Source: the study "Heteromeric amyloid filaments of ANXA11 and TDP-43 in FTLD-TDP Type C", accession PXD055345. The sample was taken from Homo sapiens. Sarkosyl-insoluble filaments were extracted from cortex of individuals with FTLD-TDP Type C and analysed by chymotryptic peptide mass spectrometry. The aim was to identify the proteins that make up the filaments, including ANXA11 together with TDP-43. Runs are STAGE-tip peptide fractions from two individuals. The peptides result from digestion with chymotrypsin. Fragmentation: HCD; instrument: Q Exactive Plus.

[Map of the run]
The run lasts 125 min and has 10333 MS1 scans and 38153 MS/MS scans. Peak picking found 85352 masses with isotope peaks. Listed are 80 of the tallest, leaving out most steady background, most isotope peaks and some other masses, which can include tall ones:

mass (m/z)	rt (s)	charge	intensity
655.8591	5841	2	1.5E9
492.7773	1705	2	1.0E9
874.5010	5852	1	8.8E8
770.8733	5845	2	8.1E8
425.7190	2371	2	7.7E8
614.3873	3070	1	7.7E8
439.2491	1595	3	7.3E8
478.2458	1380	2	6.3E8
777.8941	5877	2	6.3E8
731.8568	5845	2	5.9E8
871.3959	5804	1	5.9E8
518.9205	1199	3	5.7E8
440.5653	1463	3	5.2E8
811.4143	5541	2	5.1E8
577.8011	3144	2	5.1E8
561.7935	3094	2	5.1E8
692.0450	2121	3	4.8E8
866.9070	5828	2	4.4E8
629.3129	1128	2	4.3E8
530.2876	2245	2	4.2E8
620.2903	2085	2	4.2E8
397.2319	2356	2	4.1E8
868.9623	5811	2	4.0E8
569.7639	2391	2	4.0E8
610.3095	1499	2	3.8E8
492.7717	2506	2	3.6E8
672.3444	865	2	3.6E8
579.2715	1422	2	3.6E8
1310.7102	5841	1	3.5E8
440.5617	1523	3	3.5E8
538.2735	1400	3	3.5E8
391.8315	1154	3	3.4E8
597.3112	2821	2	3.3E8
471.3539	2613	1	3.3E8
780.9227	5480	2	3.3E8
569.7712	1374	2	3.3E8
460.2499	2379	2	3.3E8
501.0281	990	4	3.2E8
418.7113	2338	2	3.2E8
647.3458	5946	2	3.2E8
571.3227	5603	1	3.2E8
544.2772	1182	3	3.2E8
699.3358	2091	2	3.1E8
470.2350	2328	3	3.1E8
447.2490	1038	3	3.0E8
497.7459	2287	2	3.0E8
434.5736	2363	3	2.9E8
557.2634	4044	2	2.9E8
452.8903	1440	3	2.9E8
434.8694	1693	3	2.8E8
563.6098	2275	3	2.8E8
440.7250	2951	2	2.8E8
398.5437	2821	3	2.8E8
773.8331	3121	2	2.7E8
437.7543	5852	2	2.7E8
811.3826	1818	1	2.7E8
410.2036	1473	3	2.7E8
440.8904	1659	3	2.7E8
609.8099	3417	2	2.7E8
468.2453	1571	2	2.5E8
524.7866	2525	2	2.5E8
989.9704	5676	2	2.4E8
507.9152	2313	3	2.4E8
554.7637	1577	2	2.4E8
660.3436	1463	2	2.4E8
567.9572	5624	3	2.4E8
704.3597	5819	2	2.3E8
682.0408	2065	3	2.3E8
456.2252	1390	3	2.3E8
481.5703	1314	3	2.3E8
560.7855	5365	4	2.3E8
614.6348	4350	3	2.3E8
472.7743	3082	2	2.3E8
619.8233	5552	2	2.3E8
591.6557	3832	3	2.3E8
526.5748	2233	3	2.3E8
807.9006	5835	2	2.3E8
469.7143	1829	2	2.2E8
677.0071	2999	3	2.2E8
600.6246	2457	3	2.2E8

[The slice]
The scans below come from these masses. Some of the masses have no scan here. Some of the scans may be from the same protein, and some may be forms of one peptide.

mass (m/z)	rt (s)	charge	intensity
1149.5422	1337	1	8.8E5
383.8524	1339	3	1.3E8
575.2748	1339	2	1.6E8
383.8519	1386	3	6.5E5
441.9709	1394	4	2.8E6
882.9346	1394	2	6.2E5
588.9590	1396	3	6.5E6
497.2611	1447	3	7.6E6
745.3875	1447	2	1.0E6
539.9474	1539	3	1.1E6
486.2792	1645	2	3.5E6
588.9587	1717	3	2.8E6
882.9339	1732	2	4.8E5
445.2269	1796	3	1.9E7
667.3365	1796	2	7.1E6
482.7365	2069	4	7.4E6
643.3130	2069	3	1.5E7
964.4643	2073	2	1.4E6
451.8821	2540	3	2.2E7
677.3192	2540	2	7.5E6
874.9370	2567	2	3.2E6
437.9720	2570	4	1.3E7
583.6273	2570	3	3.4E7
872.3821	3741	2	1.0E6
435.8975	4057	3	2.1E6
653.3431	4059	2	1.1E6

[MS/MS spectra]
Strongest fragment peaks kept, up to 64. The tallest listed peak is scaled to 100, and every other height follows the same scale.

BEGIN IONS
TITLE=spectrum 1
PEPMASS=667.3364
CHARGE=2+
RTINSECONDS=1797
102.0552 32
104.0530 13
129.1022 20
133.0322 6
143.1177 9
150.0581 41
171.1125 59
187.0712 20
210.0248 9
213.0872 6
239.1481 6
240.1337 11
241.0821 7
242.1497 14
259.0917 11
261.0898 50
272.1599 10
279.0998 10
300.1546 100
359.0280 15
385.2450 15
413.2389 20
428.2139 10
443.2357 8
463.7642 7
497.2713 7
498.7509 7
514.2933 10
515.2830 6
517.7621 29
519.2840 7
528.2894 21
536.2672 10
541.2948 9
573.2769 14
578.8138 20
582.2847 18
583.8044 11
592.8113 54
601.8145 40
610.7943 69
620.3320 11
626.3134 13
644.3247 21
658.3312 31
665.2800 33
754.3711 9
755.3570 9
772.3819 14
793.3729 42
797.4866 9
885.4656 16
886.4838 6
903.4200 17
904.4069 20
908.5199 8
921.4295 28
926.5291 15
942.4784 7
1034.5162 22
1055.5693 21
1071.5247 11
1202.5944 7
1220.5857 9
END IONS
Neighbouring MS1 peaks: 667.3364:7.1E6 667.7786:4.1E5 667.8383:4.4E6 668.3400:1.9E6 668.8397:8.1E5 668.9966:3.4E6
Assigned peaks: 150.06 is y1 +M | 279.10 is y2 +E | 665.28 is y5 +KEE | 793.37 is y6 +K | 921.43 is y7 +Q | 1034.52 is y8 +L | 517.76 is y8(2+) | 582.28 is y9(2+) +E | 1220.59 is y10 +G | 610.79 is y10(2+) | 171.11 is b2 +LG | 300.15 is b3 +E | 413.24 is b4 +L | 541.29 is b5 +Q | 797.49 is b7 +KK | 926.53 is b8 +E | 463.76 is b8(2+) | 1055.57 is b9 +E | 528.29 is b9(2+) | 592.81 is b10(2+) +E | 261.09 is y2-H2O | 903.42 is y7-H2O | 904.41 is y7-NH3 | 573.28 is y9-H2O(2+) | 908.52 is b8-H2O | 519.28 is b9-H2O(2+) | 583.80 is b10-H2O(2+) | 143.12 is a2 | 272.16 is a3 | 385.25 is a4 | 658.33 is p-H2O(2+) | 187.07 is internal GE | 241.08 is internal EE-H2O | 242.15 is internal LQ | 259.09 is internal EE | 428.21 is internal GELQ | 515.28 is internal KKEE | 102.06 is imm E | 104.05 is imm M
Rank 1: LGELQKKEEEM (prob. 99%)
Protein: Septin-11 (SEPTIN11, Q9NVA2) (or a close relative)

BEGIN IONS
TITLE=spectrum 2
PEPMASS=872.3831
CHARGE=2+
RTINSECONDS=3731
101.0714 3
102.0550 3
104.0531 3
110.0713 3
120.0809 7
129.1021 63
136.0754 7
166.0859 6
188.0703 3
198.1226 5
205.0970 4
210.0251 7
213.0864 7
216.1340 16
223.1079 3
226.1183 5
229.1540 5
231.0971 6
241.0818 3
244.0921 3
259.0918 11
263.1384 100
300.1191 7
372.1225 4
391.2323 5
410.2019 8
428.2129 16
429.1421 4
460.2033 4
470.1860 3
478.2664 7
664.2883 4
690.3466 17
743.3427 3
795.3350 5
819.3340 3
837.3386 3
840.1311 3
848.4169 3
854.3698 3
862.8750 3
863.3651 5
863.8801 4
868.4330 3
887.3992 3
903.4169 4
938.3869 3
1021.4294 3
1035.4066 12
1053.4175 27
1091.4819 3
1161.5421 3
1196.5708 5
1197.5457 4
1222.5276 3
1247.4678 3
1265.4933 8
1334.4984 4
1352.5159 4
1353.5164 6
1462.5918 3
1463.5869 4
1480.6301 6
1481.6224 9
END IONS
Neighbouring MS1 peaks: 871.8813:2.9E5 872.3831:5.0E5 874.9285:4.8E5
Assigned peaks: 166.09 is y1 +F | 263.14 is y2 +P | 391.23 is y3 +K | 478.27 is y4 +S | 690.35 is y6 +PD | 1021.43 is y9 +DTD | 259.09 is b2 +EE | 837.34 is b7 | 938.39 is b8 +T | 1053.42 is b9 +D | 1265.49 is b11 +PD | 1352.52 is b12 +S | 1480.63 is b13 +K | 241.08 is b2-H2O | 372.12 is b3-H2O | 429.14 is b4-H2O | 819.33 is b7-H2O | 1035.41 is b9-H2O | 1247.47 is b11-H2O | 1334.50 is b12-H2O | 1462.59 is b13-H2O | 1463.59 is b13-NH3 | 102.06 is a1 | 231.10 is a2 | 862.88 is p-H2O(2+) | 863.37 is p-NH3(2+) | 198.12 is internal SK-H2O | 205.10 is internal GF | 213.09 is internal DP | 216.13 is internal SK | 300.12 is internal PDS | 428.21 is internal PDSK | 460.20 is internal KDTD | 104.05 is imm M | 120.08 is imm F | 1353.52 is b12+i | 1481.62 is b13+i
Rank 1: EEMGFKDTDPDSKPF via the M+1 peak (prob. 99%)
Protein: Septin-11 (SEPTIN11, Q9NVA2) (or a close relative)

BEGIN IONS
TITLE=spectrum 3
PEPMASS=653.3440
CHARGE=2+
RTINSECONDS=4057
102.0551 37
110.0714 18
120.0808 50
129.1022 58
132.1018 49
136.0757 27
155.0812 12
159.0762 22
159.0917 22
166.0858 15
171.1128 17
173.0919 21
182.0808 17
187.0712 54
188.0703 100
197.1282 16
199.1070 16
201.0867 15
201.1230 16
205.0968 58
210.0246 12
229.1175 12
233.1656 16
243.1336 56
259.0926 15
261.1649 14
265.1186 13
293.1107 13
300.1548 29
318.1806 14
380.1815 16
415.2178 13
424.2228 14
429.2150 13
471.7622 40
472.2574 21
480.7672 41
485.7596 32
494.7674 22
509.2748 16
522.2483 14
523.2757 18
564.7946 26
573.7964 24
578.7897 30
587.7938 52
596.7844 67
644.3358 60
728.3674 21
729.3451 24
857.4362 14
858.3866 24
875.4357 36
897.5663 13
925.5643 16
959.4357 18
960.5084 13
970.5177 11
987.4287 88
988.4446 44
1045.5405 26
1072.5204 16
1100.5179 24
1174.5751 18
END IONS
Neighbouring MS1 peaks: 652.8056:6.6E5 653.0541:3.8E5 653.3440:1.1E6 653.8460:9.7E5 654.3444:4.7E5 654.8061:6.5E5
Assigned peaks: 132.10 is y1 +L | 201.09 is b2 +EA | 728.37 is b6 | 875.44 is b7 +F | 494.77 is b8(2+) +L | 1045.54 is b9 +G | 523.28 is b9(2+) | 1174.58 is b10 +E | 587.79 is b10(2+) | 243.13 is y2-H2O | 300.15 is y3-H2O | 429.22 is b7-H2O(2+) | 970.52 is b8-H2O | 485.76 is b8-H2O(2+) | 578.79 is b10-H2O(2+) | 102.06 is a1 | 173.09 is a2 | 644.34 is p-H2O(2+) | 318.18 is internal FLG | 120.08 is imm F
Rank 1: EAKRNEFLGEL (prob. 99%)
Protein: Septin-11 (SEPTIN11, Q9NVA2) (or a close relative)

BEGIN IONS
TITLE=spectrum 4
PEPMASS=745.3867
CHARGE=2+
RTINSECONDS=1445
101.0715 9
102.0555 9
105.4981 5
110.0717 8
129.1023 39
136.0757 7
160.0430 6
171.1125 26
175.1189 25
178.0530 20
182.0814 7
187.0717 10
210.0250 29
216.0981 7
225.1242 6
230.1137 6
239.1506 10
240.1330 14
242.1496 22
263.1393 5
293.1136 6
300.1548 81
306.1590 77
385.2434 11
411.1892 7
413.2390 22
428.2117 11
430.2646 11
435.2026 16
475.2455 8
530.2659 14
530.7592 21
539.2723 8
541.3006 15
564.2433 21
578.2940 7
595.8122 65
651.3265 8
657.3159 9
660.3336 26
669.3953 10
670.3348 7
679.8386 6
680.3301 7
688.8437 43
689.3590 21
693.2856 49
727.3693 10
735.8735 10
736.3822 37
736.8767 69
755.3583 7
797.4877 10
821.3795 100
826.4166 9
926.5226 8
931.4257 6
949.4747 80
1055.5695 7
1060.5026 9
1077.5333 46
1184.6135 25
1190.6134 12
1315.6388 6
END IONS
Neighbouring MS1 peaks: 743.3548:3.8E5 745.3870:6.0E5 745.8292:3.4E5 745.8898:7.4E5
Relative to scan 1, this peptide measures about 156.10 Da heavier. Recurring here: that scan's b2, b3, b4, b5, b7, b8 and b9. Shifted by that mass: scan 1's y1 to 306.16 (y2 here), y2 to 435.20 (y3 here), y5 to 821.38 (y6 here), y6 to 949.47 (y7 here), y7 to 1077.53 (y8 here).
Assigned peaks: 175.12 is y1 +R | 306.16 is y2 +M | 435.20 is y3 +E | 564.24 is y4 +E | 693.29 is y5 +E | 821.38 is y6 +K | 411.19 is y6(2+) | 949.47 is y7 +K | 475.25 is y7(2+) | 1077.53 is y8 +Q | 539.27 is y8(2+) | 1190.61 is y9 +L | 595.81 is y9(2+) | 660.33 is y10(2+) +E | 688.84 is y11(2+) +G | 171.11 is b2 +LG | 300.15 is b3 +E | 413.24 is b4 +L | 541.30 is b5 +Q | 669.40 is b6 +K | 797.49 is b7 +K | 926.52 is b8 +E | 1055.57 is b9 +E | 1184.61 is b10 +E | 1060.50 is y8-NH3 | 530.27 is y8-H2O(2+) | 530.76 is y8-NH3(2+) | 651.33 is y10-H2O(2+) | 679.84 is y11-H2O(2+) | 680.33 is y11-NH3(2+) | 385.24 is a4 | 736.38 is p-H2O(2+) | 736.88 is p-NH3(2+) | 187.07 is internal GE | 242.15 is internal LQ | 428.21 is internal GELQ | 101.07 is imm Q | 102.06 is imm E
Rank 1: LGELQKKEEEMR (prob. 99%)
Protein: Septin-11 (SEPTIN11, Q9NVA2) (or a close relative)

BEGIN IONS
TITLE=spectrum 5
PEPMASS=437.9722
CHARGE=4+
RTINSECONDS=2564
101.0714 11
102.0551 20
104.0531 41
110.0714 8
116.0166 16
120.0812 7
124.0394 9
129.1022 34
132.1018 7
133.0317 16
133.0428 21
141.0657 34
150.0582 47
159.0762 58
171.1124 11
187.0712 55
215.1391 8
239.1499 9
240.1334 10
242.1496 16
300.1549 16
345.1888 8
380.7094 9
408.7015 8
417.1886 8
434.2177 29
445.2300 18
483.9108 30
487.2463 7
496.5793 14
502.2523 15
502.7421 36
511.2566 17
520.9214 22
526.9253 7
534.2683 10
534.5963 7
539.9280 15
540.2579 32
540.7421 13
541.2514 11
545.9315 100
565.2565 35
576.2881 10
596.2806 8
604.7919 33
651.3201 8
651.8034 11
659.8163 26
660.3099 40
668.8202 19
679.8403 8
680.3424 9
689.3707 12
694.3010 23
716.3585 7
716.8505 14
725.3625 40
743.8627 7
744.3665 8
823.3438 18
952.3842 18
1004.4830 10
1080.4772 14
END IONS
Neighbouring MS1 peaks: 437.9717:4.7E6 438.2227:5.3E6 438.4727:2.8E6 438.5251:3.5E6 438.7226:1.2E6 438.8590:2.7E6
Against scan 4, the neutral mass is about 259.10 Da heavier. The peaks in common include that scan's b2 and b3. Shifted by that mass: scan 4's y1 to 434.22 (y3 here), y2 to 565.26 (y4 here), y3 to 694.30 (y5 here), y4 to 823.34 (y6 here), y5 to 952.38 (y7 here).
Assigned peaks: 150.06 is y1 +M | 434.22 is y3 +RQ | 565.26 is y4 +M | 694.30 is y5 +E | 823.34 is y6 +E | 952.38 is y7 +E | 1080.48 is y8 +K | 540.74 is y8(2+) | 604.79 is y9(2+) +K | 668.82 is y10(2+) +Q | 725.36 is y11(2+) +L | 483.91 is y11(3+) | 526.93 is y12(3+) +E | 545.93 is y13(3+) +G | 171.11 is b2 +LG | 300.15 is b3 +E | 417.19 is y3-NH3 | 596.28 is y9-NH3(2+) | 659.82 is y10-H2O(2+) | 660.31 is y10-NH3(2+) | 716.36 is y11-H2O(2+) | 716.85 is y11-NH3(2+) | 159.08 is internal GE-CO | 187.07 is internal GE | 242.15 is internal LQ | 101.07 is imm Q | 102.06 is imm E | 104.05 is imm M
Rank 1: LGELQKKEEEMRQM (prob. 99%)
Protein: Septin-11 (SEPTIN11, Q9NVA2) (or a close relative)

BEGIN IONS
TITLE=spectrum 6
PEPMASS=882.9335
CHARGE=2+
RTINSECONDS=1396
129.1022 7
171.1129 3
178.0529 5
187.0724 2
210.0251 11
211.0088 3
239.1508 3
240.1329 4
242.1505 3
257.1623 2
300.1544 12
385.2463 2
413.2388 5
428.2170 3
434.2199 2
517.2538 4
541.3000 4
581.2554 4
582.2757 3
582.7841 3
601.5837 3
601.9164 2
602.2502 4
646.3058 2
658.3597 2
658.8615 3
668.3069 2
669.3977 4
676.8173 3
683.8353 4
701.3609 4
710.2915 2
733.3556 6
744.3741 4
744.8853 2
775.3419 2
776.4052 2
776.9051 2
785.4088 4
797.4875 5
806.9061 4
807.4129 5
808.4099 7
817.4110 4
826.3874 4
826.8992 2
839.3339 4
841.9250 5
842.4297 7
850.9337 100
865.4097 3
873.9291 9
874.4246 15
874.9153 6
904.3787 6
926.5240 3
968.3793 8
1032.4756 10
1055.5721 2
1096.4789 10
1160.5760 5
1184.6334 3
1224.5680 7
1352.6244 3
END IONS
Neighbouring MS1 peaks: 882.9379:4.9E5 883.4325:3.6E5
Compared with scan 5, this peptide measures about 15.99 Da heavier. Recurring here: that scan's b2, b3 and y3. Shifted by that mass: that scan's y4 to 581.26, y5 to 710.29, y6 to 839.33, y7 to 968.38, y8 to 1096.48.
Assigned peaks: 434.22 is y3 +RQM | 581.26 is y4 +M[+15.9949] | 710.29 is y5 +E | 839.33 is y6 +E | 968.38 is y7 +E | 1096.48 is y8 +K | 1224.57 is y9 +K | 1352.62 is y10 +Q | 676.82 is y10(2+) | 733.36 is y11(2+) +L | 826.39 is y13(2+) +GE | 171.11 is b2 +LG | 300.15 is b3 +E | 413.24 is b4 +L | 541.30 is b5 +Q | 669.40 is b6 +K | 797.49 is b7 +K | 926.52 is b8 +E | 1055.57 is b9 +E | 1184.63 is b10 +E | 744.37 is b12(2+) +M[+15.9949]R | 808.41 is b13(2+) +Q | 517.25 is y4-CH4SO | 775.34 is y6-CH4SO | 904.38 is y7-CH4SO | 1032.48 is y8-CH4SO | 1160.58 is y9-CH4SO | 668.31 is y10-NH3(2+) | 701.36 is y11-CH4SO(2+) | 385.25 is a4 | 850.93 is p-CH4SO(2+) | 873.93 is p-H2O(2+) | 874.42 is p-NH3(2+)
Rank 1: LGELQKKEEEM[+15.9949]RQM (prob. 99%)
Protein: Septin-11 (SEPTIN11, Q9NVA2) (or a close relative)

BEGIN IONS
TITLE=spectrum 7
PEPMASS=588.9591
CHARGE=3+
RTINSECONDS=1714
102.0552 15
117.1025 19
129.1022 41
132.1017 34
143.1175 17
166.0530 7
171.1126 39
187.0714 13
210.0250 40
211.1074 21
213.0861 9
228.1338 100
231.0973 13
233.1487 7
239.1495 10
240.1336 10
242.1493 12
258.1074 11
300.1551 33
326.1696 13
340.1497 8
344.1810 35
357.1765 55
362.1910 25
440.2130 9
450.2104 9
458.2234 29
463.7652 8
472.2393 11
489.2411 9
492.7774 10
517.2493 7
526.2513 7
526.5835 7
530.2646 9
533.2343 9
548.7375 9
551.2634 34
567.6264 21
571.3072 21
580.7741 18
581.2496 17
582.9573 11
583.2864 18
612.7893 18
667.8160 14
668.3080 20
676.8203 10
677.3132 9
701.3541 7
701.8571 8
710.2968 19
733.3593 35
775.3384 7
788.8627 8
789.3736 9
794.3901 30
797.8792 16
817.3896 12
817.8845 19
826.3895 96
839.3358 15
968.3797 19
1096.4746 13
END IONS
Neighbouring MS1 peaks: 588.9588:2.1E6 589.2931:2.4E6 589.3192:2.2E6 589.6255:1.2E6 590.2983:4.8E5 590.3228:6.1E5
Same neutral mass as scan 6, at another charge, but 5 min later. A modification may sit on another residue here, which would move the fragments between the two sites. The peaks in common include that scan's y4, y5, y6, y7, y8, y10(2+), y11(2+) and y13(2+).
Assigned peaks: 166.05 is y1 +M[+15.9949] | 450.21 is y3 +RQ | 581.25 is y4 +M | 710.30 is y5 +E | 839.34 is y6 +E | 968.38 is y7 +E | 1096.47 is y8 +K | 548.74 is y8(2+) | 612.79 is y9(2+) +K | 676.82 is y10(2+) +Q | 733.36 is y11(2+) +L | 489.24 is y11(3+) | 797.88 is y12(2+) +E | 826.39 is y13(2+) +G | 551.26 is y13(3+) | 171.11 is b2 +LG | 300.16 is b3 +E | 463.77 is b8(2+) | 775.34 is y6-CH4SO | 667.82 is y10-H2O(2+) | 668.31 is y10-NH3(2+) | 789.37 is y12-NH3(2+) | 794.39 is y13-CH4SO(2+) | 817.39 is y13-H2O(2+) | 817.88 is y13-NH3(2+) | 143.12 is a2 | 567.63 is p-CH4SO(3+) | 582.96 is p-H2O(3+) | 583.29 is p-NH3(3+) | 102.06 is imm E
Rank 1: LGELQKKEEEMRQM[+15.9949] (prob. 98%)
Protein: Septin-11 (SEPTIN11, Q9NVA2) (or a close relative)

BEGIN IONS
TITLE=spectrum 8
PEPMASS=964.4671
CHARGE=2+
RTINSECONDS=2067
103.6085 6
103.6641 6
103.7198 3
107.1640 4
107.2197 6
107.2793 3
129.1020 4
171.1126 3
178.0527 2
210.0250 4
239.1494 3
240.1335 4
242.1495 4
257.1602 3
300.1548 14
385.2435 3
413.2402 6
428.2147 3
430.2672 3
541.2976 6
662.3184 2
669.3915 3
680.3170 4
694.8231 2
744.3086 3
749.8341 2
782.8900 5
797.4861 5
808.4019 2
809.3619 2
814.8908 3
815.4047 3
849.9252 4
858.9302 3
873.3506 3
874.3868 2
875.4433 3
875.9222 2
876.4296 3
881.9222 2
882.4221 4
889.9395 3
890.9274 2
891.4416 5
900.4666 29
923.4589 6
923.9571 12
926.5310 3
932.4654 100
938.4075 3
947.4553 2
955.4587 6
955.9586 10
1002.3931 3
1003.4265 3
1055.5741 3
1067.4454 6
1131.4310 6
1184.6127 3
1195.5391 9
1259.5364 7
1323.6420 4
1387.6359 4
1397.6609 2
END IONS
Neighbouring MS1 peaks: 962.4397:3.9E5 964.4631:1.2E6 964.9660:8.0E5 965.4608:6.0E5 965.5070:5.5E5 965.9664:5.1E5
Compared with scan 7, this peptide measures about 163.06 Da heavier. Recurring here: that scan's b2 and b3. Shifted by that mass: that scan's y4 to 744.31 (y5 here), y5 to 873.35 (y6 here), y6 to 1002.39 (y7 here), y7 to 1131.43 (y8 here), y8 to 1259.54 (y9 here).
Assigned peaks: 744.31 is y5 | 873.35 is y6 +E | 1002.39 is y7 +E | 1131.43 is y8 +E | 1259.54 is y9 +K | 1387.64 is y10 +K | 814.89 is y12(2+) +LQ | 171.11 is b2 +LG | 300.15 is b3 +E | 413.24 is b4 +L | 541.30 is b5 +Q | 669.39 is b6 +K | 797.49 is b7 +K | 926.53 is b8 +E | 1055.57 is b9 +E | 1184.61 is b10 +E | 808.40 is b13(2+) +M[+15.9949]RQ | 881.92 is b14(2+) +M[+15.9949] | 680.32 is y5-CH4SO | 809.36 is y6-CH4SO | 938.41 is y7-CH4SO | 1067.45 is y8-CH4SO | 1195.54 is y9-CH4SO | 1323.64 is y10-CH4SO | 749.83 is y11-NH3(2+) | 782.89 is y12-CH4SO(2+) | 385.24 is a4 | 932.47 is p-CH4SO(2+) | 955.46 is p-H2O(2+) | 955.96 is p-NH3(2+) | 428.21 is internal GELQ | 882.42 is b14(2+)+i
Rank 1: LGELQKKEEEM[+15.9949]RQM[+15.9949]F (prob. 99%)
Protein: Septin-11 (SEPTIN11, Q9NVA2) (or a close relative)

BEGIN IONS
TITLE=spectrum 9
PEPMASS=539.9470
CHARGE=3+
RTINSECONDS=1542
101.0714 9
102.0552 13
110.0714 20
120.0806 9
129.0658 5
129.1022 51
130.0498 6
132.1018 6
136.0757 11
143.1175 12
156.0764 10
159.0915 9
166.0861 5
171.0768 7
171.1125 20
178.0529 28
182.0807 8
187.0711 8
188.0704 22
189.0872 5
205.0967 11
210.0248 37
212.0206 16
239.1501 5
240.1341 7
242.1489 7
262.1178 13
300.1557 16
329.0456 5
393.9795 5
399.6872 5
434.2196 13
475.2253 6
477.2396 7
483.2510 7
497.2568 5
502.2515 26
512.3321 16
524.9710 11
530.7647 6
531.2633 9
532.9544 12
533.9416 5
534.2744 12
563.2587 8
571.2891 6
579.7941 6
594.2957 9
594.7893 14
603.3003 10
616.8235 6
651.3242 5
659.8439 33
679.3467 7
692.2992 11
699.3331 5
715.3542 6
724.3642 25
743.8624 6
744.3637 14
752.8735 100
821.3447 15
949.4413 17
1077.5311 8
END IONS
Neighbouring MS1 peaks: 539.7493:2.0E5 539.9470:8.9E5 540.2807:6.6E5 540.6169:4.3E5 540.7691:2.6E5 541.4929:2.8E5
Against scan 4, the neutral mass is about 128.06 Da heavier. Shared peaks include that scan's b2 and b3. Shifted by that mass: scan 4's y2 to 434.22 (y3 here), y3 to 563.26 (y4 here), y4 to 692.30 (y5 here), y5 to 821.34 (y6 here), y6 to 949.44 (y7 here).
Assigned peaks: 434.22 is y3 +MRQ | 563.26 is y4 +E | 692.30 is y5 +E | 821.34 is y6 +E | 949.44 is y7 +K | 475.23 is y7(2+) | 1077.53 is y8 +K | 603.30 is y9(2+) +Q | 659.84 is y10(2+) +L | 724.36 is y11(2+) +E | 752.87 is y12(2+) +G | 502.25 is y12(3+) | 171.11 is b2 +LG | 300.16 is b3 +E | 129.07 is y1-H2O | 130.05 is y1-NH3 | 530.76 is y8-NH3(2+) | 594.30 is y9-H2O(2+) | 594.79 is y9-NH3(2+) | 651.32 is y10-NH3(2+) | 715.35 is y11-H2O(2+) | 743.86 is y12-H2O(2+) | 744.36 is y12-NH3(2+) | 143.12 is a2 | 533.94 is p-H2O(3+) | 534.27 is p-NH3(3+) | 187.07 is internal GE | 242.15 is internal LQ | 101.07 is imm Q | 102.06 is imm E
Rank 1: LGELQKKEEEMRQ (prob. 99%)
Protein: Septin-11 (SEPTIN11, Q9NVA2) (or a close relative)

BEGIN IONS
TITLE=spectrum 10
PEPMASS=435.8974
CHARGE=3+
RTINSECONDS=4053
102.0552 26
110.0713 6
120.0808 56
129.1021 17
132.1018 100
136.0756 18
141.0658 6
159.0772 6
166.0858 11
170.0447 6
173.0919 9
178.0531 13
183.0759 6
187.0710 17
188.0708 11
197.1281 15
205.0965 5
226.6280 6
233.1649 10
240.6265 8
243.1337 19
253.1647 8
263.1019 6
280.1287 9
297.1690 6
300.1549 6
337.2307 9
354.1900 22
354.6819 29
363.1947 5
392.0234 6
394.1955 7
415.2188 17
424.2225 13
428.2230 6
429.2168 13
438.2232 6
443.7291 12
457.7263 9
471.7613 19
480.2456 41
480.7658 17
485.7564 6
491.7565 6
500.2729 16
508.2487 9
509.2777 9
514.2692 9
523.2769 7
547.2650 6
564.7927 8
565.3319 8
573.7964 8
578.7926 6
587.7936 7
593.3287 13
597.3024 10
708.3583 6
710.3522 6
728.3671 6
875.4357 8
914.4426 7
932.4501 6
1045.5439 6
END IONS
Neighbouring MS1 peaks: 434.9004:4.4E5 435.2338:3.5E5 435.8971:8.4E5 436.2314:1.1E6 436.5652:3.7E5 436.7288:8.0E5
The same neutral mass as scan 3, at another charge and at about the same time. Shared peaks include that scan's b6, b7, b9, b9(2+), b10(2+) and y1.
Assigned peaks: 132.10 is y1 +L | 728.37 is b6 | 875.44 is b7 +F | 438.22 is b7(2+) | 1045.54 is b9 +LG | 523.28 is b9(2+) | 587.79 is b10(2+) +E | 243.13 is y2-H2O | 300.15 is y3-H2O | 480.25 is y8-H2O(2+) | 183.08 is b2-H2O | 710.35 is b6-H2O | 429.22 is b7-H2O(2+) | 485.76 is b8-H2O(2+) | 514.27 is b9-H2O(2+) | 578.79 is b10-H2O(2+) | 102.06 is a1 | 173.09 is a2 | 159.08 is internal GE-CO | 187.07 is internal GE | 547.27 is internal RNEF | 120.08 is imm F
Rank 1: EAKRNEFLGEL (prob. 90%)
Protein: Septin-11 (SEPTIN11, Q9NVA2) (or a close relative)

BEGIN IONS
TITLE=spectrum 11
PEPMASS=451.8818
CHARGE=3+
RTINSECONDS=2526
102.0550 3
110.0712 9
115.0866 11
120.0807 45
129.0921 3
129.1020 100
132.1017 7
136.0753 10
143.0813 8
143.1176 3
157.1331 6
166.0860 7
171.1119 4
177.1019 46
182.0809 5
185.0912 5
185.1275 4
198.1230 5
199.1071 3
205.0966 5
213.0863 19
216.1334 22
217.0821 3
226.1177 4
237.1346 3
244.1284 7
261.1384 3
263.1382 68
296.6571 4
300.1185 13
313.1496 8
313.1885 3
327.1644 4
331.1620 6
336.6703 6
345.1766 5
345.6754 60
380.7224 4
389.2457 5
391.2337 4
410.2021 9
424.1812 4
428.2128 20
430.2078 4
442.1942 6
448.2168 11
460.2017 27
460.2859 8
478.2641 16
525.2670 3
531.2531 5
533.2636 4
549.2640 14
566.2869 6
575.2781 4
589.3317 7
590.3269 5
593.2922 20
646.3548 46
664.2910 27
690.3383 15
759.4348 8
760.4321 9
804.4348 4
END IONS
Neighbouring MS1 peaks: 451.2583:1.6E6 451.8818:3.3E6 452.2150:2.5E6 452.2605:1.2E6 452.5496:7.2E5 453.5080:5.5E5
Assigned peaks: 166.09 is y1 +F | 263.14 is y2 +P | 391.23 is y3 +K | 478.26 is y4 +S | 593.29 is y5 +D | 690.34 is y6 +P | 345.68 is y6(2+) | 575.28 is y10(2+) | 205.10 is b2 +GF | 448.22 is b4 +KD | 549.26 is b5 +T | 664.29 is b6 +D | 336.67 is y6-H2O(2+) | 430.21 is b4-H2O | 531.25 is b5-H2O | 177.10 is a2 | 185.09 is internal DP-CO | 198.12 is internal SK-H2O | 213.09 is internal DP | 216.13 is internal SK | 217.08 is internal DT | 244.13 is internal KD | 300.12 is internal PDS | 313.15 is internal DSK-H2O | 313.19 is internal SKP | 327.16 is internal KDT-H2O | 331.16 is internal DSK | 345.18 is internal KDT | 428.21 is internal PDSK | 460.20 is internal KDTD | 525.27 is internal PDSKP | 120.08 is imm F
Rank 1: GFKDTDPDSKPF (prob. 99%)
Protein: Septin-11 (SEPTIN11, Q9NVA2) (or a close relative)

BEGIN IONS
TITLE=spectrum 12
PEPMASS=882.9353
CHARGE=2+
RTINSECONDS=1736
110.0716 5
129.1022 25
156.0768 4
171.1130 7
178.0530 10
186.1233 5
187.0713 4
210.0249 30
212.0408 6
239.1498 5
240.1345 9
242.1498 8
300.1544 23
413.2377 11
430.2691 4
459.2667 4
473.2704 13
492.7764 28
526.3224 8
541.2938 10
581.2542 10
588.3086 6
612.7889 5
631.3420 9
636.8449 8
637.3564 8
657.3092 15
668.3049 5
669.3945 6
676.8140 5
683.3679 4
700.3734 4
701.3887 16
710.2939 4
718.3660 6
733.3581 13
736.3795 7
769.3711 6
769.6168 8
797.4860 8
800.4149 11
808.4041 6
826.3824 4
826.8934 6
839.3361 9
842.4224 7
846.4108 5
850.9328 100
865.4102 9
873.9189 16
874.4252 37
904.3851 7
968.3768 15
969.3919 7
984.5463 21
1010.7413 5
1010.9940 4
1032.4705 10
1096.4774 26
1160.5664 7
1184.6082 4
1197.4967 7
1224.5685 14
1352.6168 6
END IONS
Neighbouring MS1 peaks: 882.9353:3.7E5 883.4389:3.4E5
The same neutral mass as scan 7, at another charge and at about the same time. The peaks in common include scan 7's y5, y6, y7, y8, y9(2+), y10(2+), y11(2+) and y13(2+).
Assigned peaks: 581.25 is y4 | 710.29 is y5 +E | 839.34 is y6 +E | 968.38 is y7 +E | 1096.48 is y8 +K | 1224.57 is y9 +K | 612.79 is y9(2+) | 1352.62 is y10 +Q | 676.81 is y10(2+) | 733.36 is y11(2+) +L | 826.38 is y13(2+) +GE | 171.11 is b2 +LG | 300.15 is b3 +E | 413.24 is b4 +L | 541.29 is b5 +Q | 669.39 is b6 +K | 797.49 is b7 +K | 1184.61 is b10 +EEE | 736.38 is b12(2+) +MR | 800.41 is b13(2+) +Q | 904.39 is y7-CH4SO | 1032.47 is y8-CH4SO | 1160.57 is y9-CH4SO | 668.30 is y10-NH3(2+) | 850.93 is p-CH4SO(2+) | 873.92 is p-H2O(2+) | 874.43 is p-NH3(2+)
Rank 1: LGELQKKEEEMRQM[+15.9949] (prob. 85%) / LGELQKKEEEM[+15.9949]RQM (prob. 10%)
Localization is not certain.
Protein: Septin-11 (SEPTIN11, Q9NVA2) (or a close relative)

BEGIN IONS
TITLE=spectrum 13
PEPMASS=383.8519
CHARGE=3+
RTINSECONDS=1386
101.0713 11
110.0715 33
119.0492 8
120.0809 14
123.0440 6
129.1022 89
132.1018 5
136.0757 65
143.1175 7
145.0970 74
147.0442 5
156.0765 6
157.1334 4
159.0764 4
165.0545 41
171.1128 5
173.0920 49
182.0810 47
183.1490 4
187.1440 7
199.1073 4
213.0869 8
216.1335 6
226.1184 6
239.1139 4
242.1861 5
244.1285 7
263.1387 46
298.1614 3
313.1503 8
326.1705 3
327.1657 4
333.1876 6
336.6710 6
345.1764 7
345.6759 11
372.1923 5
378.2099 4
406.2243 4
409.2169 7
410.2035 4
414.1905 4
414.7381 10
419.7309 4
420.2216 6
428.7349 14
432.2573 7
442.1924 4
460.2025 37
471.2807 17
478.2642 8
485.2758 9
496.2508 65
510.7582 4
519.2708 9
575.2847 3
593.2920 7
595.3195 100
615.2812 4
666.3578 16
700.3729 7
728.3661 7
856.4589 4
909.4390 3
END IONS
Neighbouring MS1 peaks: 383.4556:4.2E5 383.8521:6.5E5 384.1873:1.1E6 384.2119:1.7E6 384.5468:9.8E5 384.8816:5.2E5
Relative to scan 11, this peptide measures about 204.09 Da lighter. Shared peaks include that scan's y2, y4, y5 and y6(2+). Shifted by that mass: that scan's b4 to 244.13 (b2 here), b5 to 345.18 (b3 here), b6 to 460.20 (b4 here).
Assigned peaks: 263.14 is y2 +PF | 478.26 is y4 +SK | 593.29 is y5 +D | 345.68 is y6(2+) +P | 244.13 is b2 +KD | 345.18 is b3 +T | 173.09 is b3(2+) | 460.20 is b4 +D | 575.28 is y5-H2O | 336.67 is y6-H2O(2+) | 226.12 is b2-H2O | 327.17 is b3-H2O | 442.19 is b4-H2O | 216.13 is a2 | 120.08 is imm F
Rank 1: KDTDPDSKPF (prob. 99%)
Protein: Septin-11 (SEPTIN11, Q9NVA2) (or a close relative)

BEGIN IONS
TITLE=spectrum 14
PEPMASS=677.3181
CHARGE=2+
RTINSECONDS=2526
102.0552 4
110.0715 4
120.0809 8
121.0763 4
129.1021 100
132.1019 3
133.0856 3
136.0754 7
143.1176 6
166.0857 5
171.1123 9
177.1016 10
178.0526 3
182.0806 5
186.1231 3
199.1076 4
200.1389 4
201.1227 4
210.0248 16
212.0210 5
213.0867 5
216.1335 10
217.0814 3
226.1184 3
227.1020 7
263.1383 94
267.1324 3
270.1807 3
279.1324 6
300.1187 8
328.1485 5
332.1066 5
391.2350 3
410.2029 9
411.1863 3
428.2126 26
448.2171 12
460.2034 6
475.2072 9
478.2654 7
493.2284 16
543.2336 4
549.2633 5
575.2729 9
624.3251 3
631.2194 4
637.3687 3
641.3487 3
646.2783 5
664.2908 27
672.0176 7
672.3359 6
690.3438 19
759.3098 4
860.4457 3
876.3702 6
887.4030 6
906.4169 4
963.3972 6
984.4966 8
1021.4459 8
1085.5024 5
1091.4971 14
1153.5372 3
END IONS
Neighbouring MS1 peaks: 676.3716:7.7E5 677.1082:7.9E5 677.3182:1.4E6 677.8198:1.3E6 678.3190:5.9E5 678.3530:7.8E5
Same neutral mass as scan 11, in a different charge state and at about the same time. Shared peaks include that scan's b5, b6, y1, y2, y3, y4, y6 and y10(2+).
Assigned peaks: 166.09 is y1 +F | 263.14 is y2 +P | 391.24 is y3 +K | 478.27 is y4 +S | 690.34 is y6 +PD | 906.42 is y8 +TD | 1021.45 is y9 +D | 575.27 is y10(2+) +K | 448.22 is b4 | 549.26 is b5 +T | 664.29 is b6 +D | 876.37 is b8 +PD | 963.40 is b9 +S | 1091.50 is b10 +K | 672.34 is y6-H2O | 646.28 is b6-H2O | 177.10 is a2 | 213.09 is internal DP | 216.13 is internal SK | 217.08 is internal DT | 300.12 is internal PDS | 332.11 is internal DTD | 428.21 is internal PDSK | 460.20 is internal KDTD | 120.08 is imm F
Rank 1: GFKDTDPDSKPF (prob. 99%)
Protein: Septin-11 (SEPTIN11, Q9NVA2) (or a close relative)

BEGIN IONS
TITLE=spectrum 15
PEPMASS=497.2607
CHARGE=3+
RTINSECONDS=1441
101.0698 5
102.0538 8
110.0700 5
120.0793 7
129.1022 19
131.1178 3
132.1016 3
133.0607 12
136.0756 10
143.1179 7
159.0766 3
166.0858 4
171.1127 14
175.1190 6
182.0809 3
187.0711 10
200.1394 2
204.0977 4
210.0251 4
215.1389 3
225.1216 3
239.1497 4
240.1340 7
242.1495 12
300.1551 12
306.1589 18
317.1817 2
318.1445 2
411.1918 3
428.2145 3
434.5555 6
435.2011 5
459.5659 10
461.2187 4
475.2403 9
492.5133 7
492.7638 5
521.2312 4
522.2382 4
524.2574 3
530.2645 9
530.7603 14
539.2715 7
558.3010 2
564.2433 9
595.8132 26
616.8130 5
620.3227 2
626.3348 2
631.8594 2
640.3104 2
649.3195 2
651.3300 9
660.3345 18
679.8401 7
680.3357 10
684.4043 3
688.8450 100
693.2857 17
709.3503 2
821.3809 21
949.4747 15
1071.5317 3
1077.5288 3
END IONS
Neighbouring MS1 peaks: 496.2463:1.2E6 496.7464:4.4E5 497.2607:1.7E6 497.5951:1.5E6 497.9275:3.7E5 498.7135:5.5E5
The same neutral mass as scan 4, in a different charge state and at about the same time. The peaks in common include that scan's y6(2+), y7, y7(2+), y8, y8(2+), y9(2+), y10(2+) and y11(2+).
Assigned peaks: 175.12 is y1 +R | 306.16 is y2 +M | 435.20 is y3 +E | 564.24 is y4 +E | 693.29 is y5 +E | 821.38 is y6 +K | 411.19 is y6(2+) | 949.47 is y7 +K | 475.24 is y7(2+) | 1077.53 is y8 +Q | 539.27 is y8(2+) | 595.81 is y9(2+) +L | 660.33 is y10(2+) +E | 688.85 is y11(2+) +G | 459.57 is y11(3+) | 171.11 is b2 +LG | 300.16 is b3 +E | 530.26 is y8-H2O(2+) | 530.76 is y8-NH3(2+) | 651.33 is y10-H2O(2+) | 679.84 is y11-H2O(2+) | 680.34 is y11-NH3(2+) | 649.32 is b11-H2O(2+) | 143.12 is a2 | 159.08 is internal GE-CO | 187.07 is internal GE | 242.15 is internal LQ | 428.21 is internal GELQ | 101.07 is imm Q | 102.05 is imm E
Rank 1: LGELQKKEEEMR (prob. 99%)
Protein: Septin-11 (SEPTIN11, Q9NVA2) (or a close relative)

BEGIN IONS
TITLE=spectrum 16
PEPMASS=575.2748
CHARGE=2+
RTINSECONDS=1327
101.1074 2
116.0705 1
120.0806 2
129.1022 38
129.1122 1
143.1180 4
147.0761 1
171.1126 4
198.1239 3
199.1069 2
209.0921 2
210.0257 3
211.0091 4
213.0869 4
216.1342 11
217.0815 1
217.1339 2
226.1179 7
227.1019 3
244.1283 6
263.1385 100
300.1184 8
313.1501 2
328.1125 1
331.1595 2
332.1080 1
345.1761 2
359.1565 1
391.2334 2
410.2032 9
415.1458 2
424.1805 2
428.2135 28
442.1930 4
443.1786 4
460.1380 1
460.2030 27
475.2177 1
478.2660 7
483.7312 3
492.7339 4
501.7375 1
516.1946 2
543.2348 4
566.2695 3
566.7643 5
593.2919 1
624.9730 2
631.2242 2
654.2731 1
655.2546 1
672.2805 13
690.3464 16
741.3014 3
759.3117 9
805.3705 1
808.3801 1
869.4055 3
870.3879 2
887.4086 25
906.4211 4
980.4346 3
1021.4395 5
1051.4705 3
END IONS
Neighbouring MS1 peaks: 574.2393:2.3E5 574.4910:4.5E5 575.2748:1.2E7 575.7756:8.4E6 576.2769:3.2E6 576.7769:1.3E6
Same neutral mass as scan 13, in a different charge state. The peaks in common include scan 13's b2, b3, b4, y2, y4 and y5.
Assigned peaks: 263.14 is y2 +PF | 391.23 is y3 +K | 478.27 is y4 +S | 593.29 is y5 +D | 690.35 is y6 +P | 805.37 is y7 +D | 906.42 is y8 +T | 1021.44 is y9 +D | 244.13 is b2 +KD | 345.18 is b3 +T | 460.20 is b4 +D | 672.28 is b6 +PD | 759.31 is b7 +S | 887.41 is b8 +K | 492.73 is b9(2+) +P | 226.12 is b2-H2O | 227.10 is b2-NH3 | 442.19 is b4-H2O | 443.18 is b4-NH3 | 654.27 is b6-H2O | 655.25 is b6-NH3 | 741.30 is b7-H2O | 869.41 is b8-H2O | 870.39 is b8-NH3 | 483.73 is b9-H2O(2+) | 101.11 is a1 | 216.13 is a2 | 566.27 is p-H2O(2+) | 566.76 is p-NH3(2+) | 213.09 is internal DP | 217.08 is internal DT | 300.12 is internal PDS | 313.15 is internal DSK-H2O | 328.11 is internal DPD | 331.16 is internal DSK | 332.11 is internal DTD | 415.15 is internal DPDS | 428.21 is internal PDSK | 120.08 is imm F
Rank 1: KDTDPDSKPF (prob. 99%)
Protein: Septin-11 (SEPTIN11, Q9NVA2) (or a close relative)

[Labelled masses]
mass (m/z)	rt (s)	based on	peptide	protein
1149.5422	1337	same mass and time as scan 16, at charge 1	KDTDPDSKPF	SEPTIN11 (or a close relative)
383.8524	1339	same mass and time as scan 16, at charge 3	KDTDPDSKPF	SEPTIN11 (or a close relative)
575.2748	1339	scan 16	KDTDPDSKPF	SEPTIN11 (or a close relative)
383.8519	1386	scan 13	KDTDPDSKPF	SEPTIN11 (or a close relative)
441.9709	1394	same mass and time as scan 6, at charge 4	LGELQKKEEEM[+15.9949]RQM	SEPTIN11 (or a close relative)
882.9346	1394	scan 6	LGELQKKEEEM[+15.9949]RQM	SEPTIN11 (or a close relative)
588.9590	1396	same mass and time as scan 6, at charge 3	LGELQKKEEEM[+15.9949]RQM	SEPTIN11 (or a close relative)
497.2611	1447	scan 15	LGELQKKEEEMR	SEPTIN11 (or a close relative)
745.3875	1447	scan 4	LGELQKKEEEMR	SEPTIN11 (or a close relative)
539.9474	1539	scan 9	LGELQKKEEEMRQ	SEPTIN11 (or a close relative)
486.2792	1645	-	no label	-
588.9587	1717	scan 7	LGELQKKEEEMRQM[+15.9949]	SEPTIN11 (or a close relative)
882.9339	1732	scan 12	LGELQKKEEEMRQM[+15.9949] (site uncertain)	SEPTIN11 (or a close relative)
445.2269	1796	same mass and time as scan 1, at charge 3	LGELQKKEEEM	SEPTIN11 (or a close relative)
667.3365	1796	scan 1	LGELQKKEEEM	SEPTIN11 (or a close relative)
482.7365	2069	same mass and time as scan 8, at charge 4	LGELQKKEEEM[+15.9949]RQM[+15.9949]F	SEPTIN11 (or a close relative)
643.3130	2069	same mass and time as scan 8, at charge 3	LGELQKKEEEM[+15.9949]RQM[+15.9949]F	SEPTIN11 (or a close relative)
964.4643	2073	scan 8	LGELQKKEEEM[+15.9949]RQM[+15.9949]F	SEPTIN11 (or a close relative)
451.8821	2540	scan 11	GFKDTDPDSKPF	SEPTIN11 (or a close relative)
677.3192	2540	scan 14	GFKDTDPDSKPF	SEPTIN11 (or a close relative)
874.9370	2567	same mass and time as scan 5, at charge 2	LGELQKKEEEMRQM	SEPTIN11 (or a close relative)
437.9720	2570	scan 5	LGELQKKEEEMRQM	SEPTIN11 (or a close relative)
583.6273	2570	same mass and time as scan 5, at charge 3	LGELQKKEEEMRQM	SEPTIN11 (or a close relative)
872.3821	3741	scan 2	EEMGFKDTDPDSKPF via the M+1 peak	SEPTIN11 (or a close relative)
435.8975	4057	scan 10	EAKRNEFLGEL	SEPTIN11 (or a close relative)
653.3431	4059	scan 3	EAKRNEFLGEL	SEPTIN11 (or a close relative)

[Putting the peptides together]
- Scans 1, 2, 3, 4, 5, 6, 7, 8, 9, 10, 11, 12, 13, 14, 15 and 16: 9 peptides of Septin-11 (SEPTIN11, Q9NVA2). These scans cover residues 303-317 and 324-345 of its 429 residues. Each could also come from a close relative.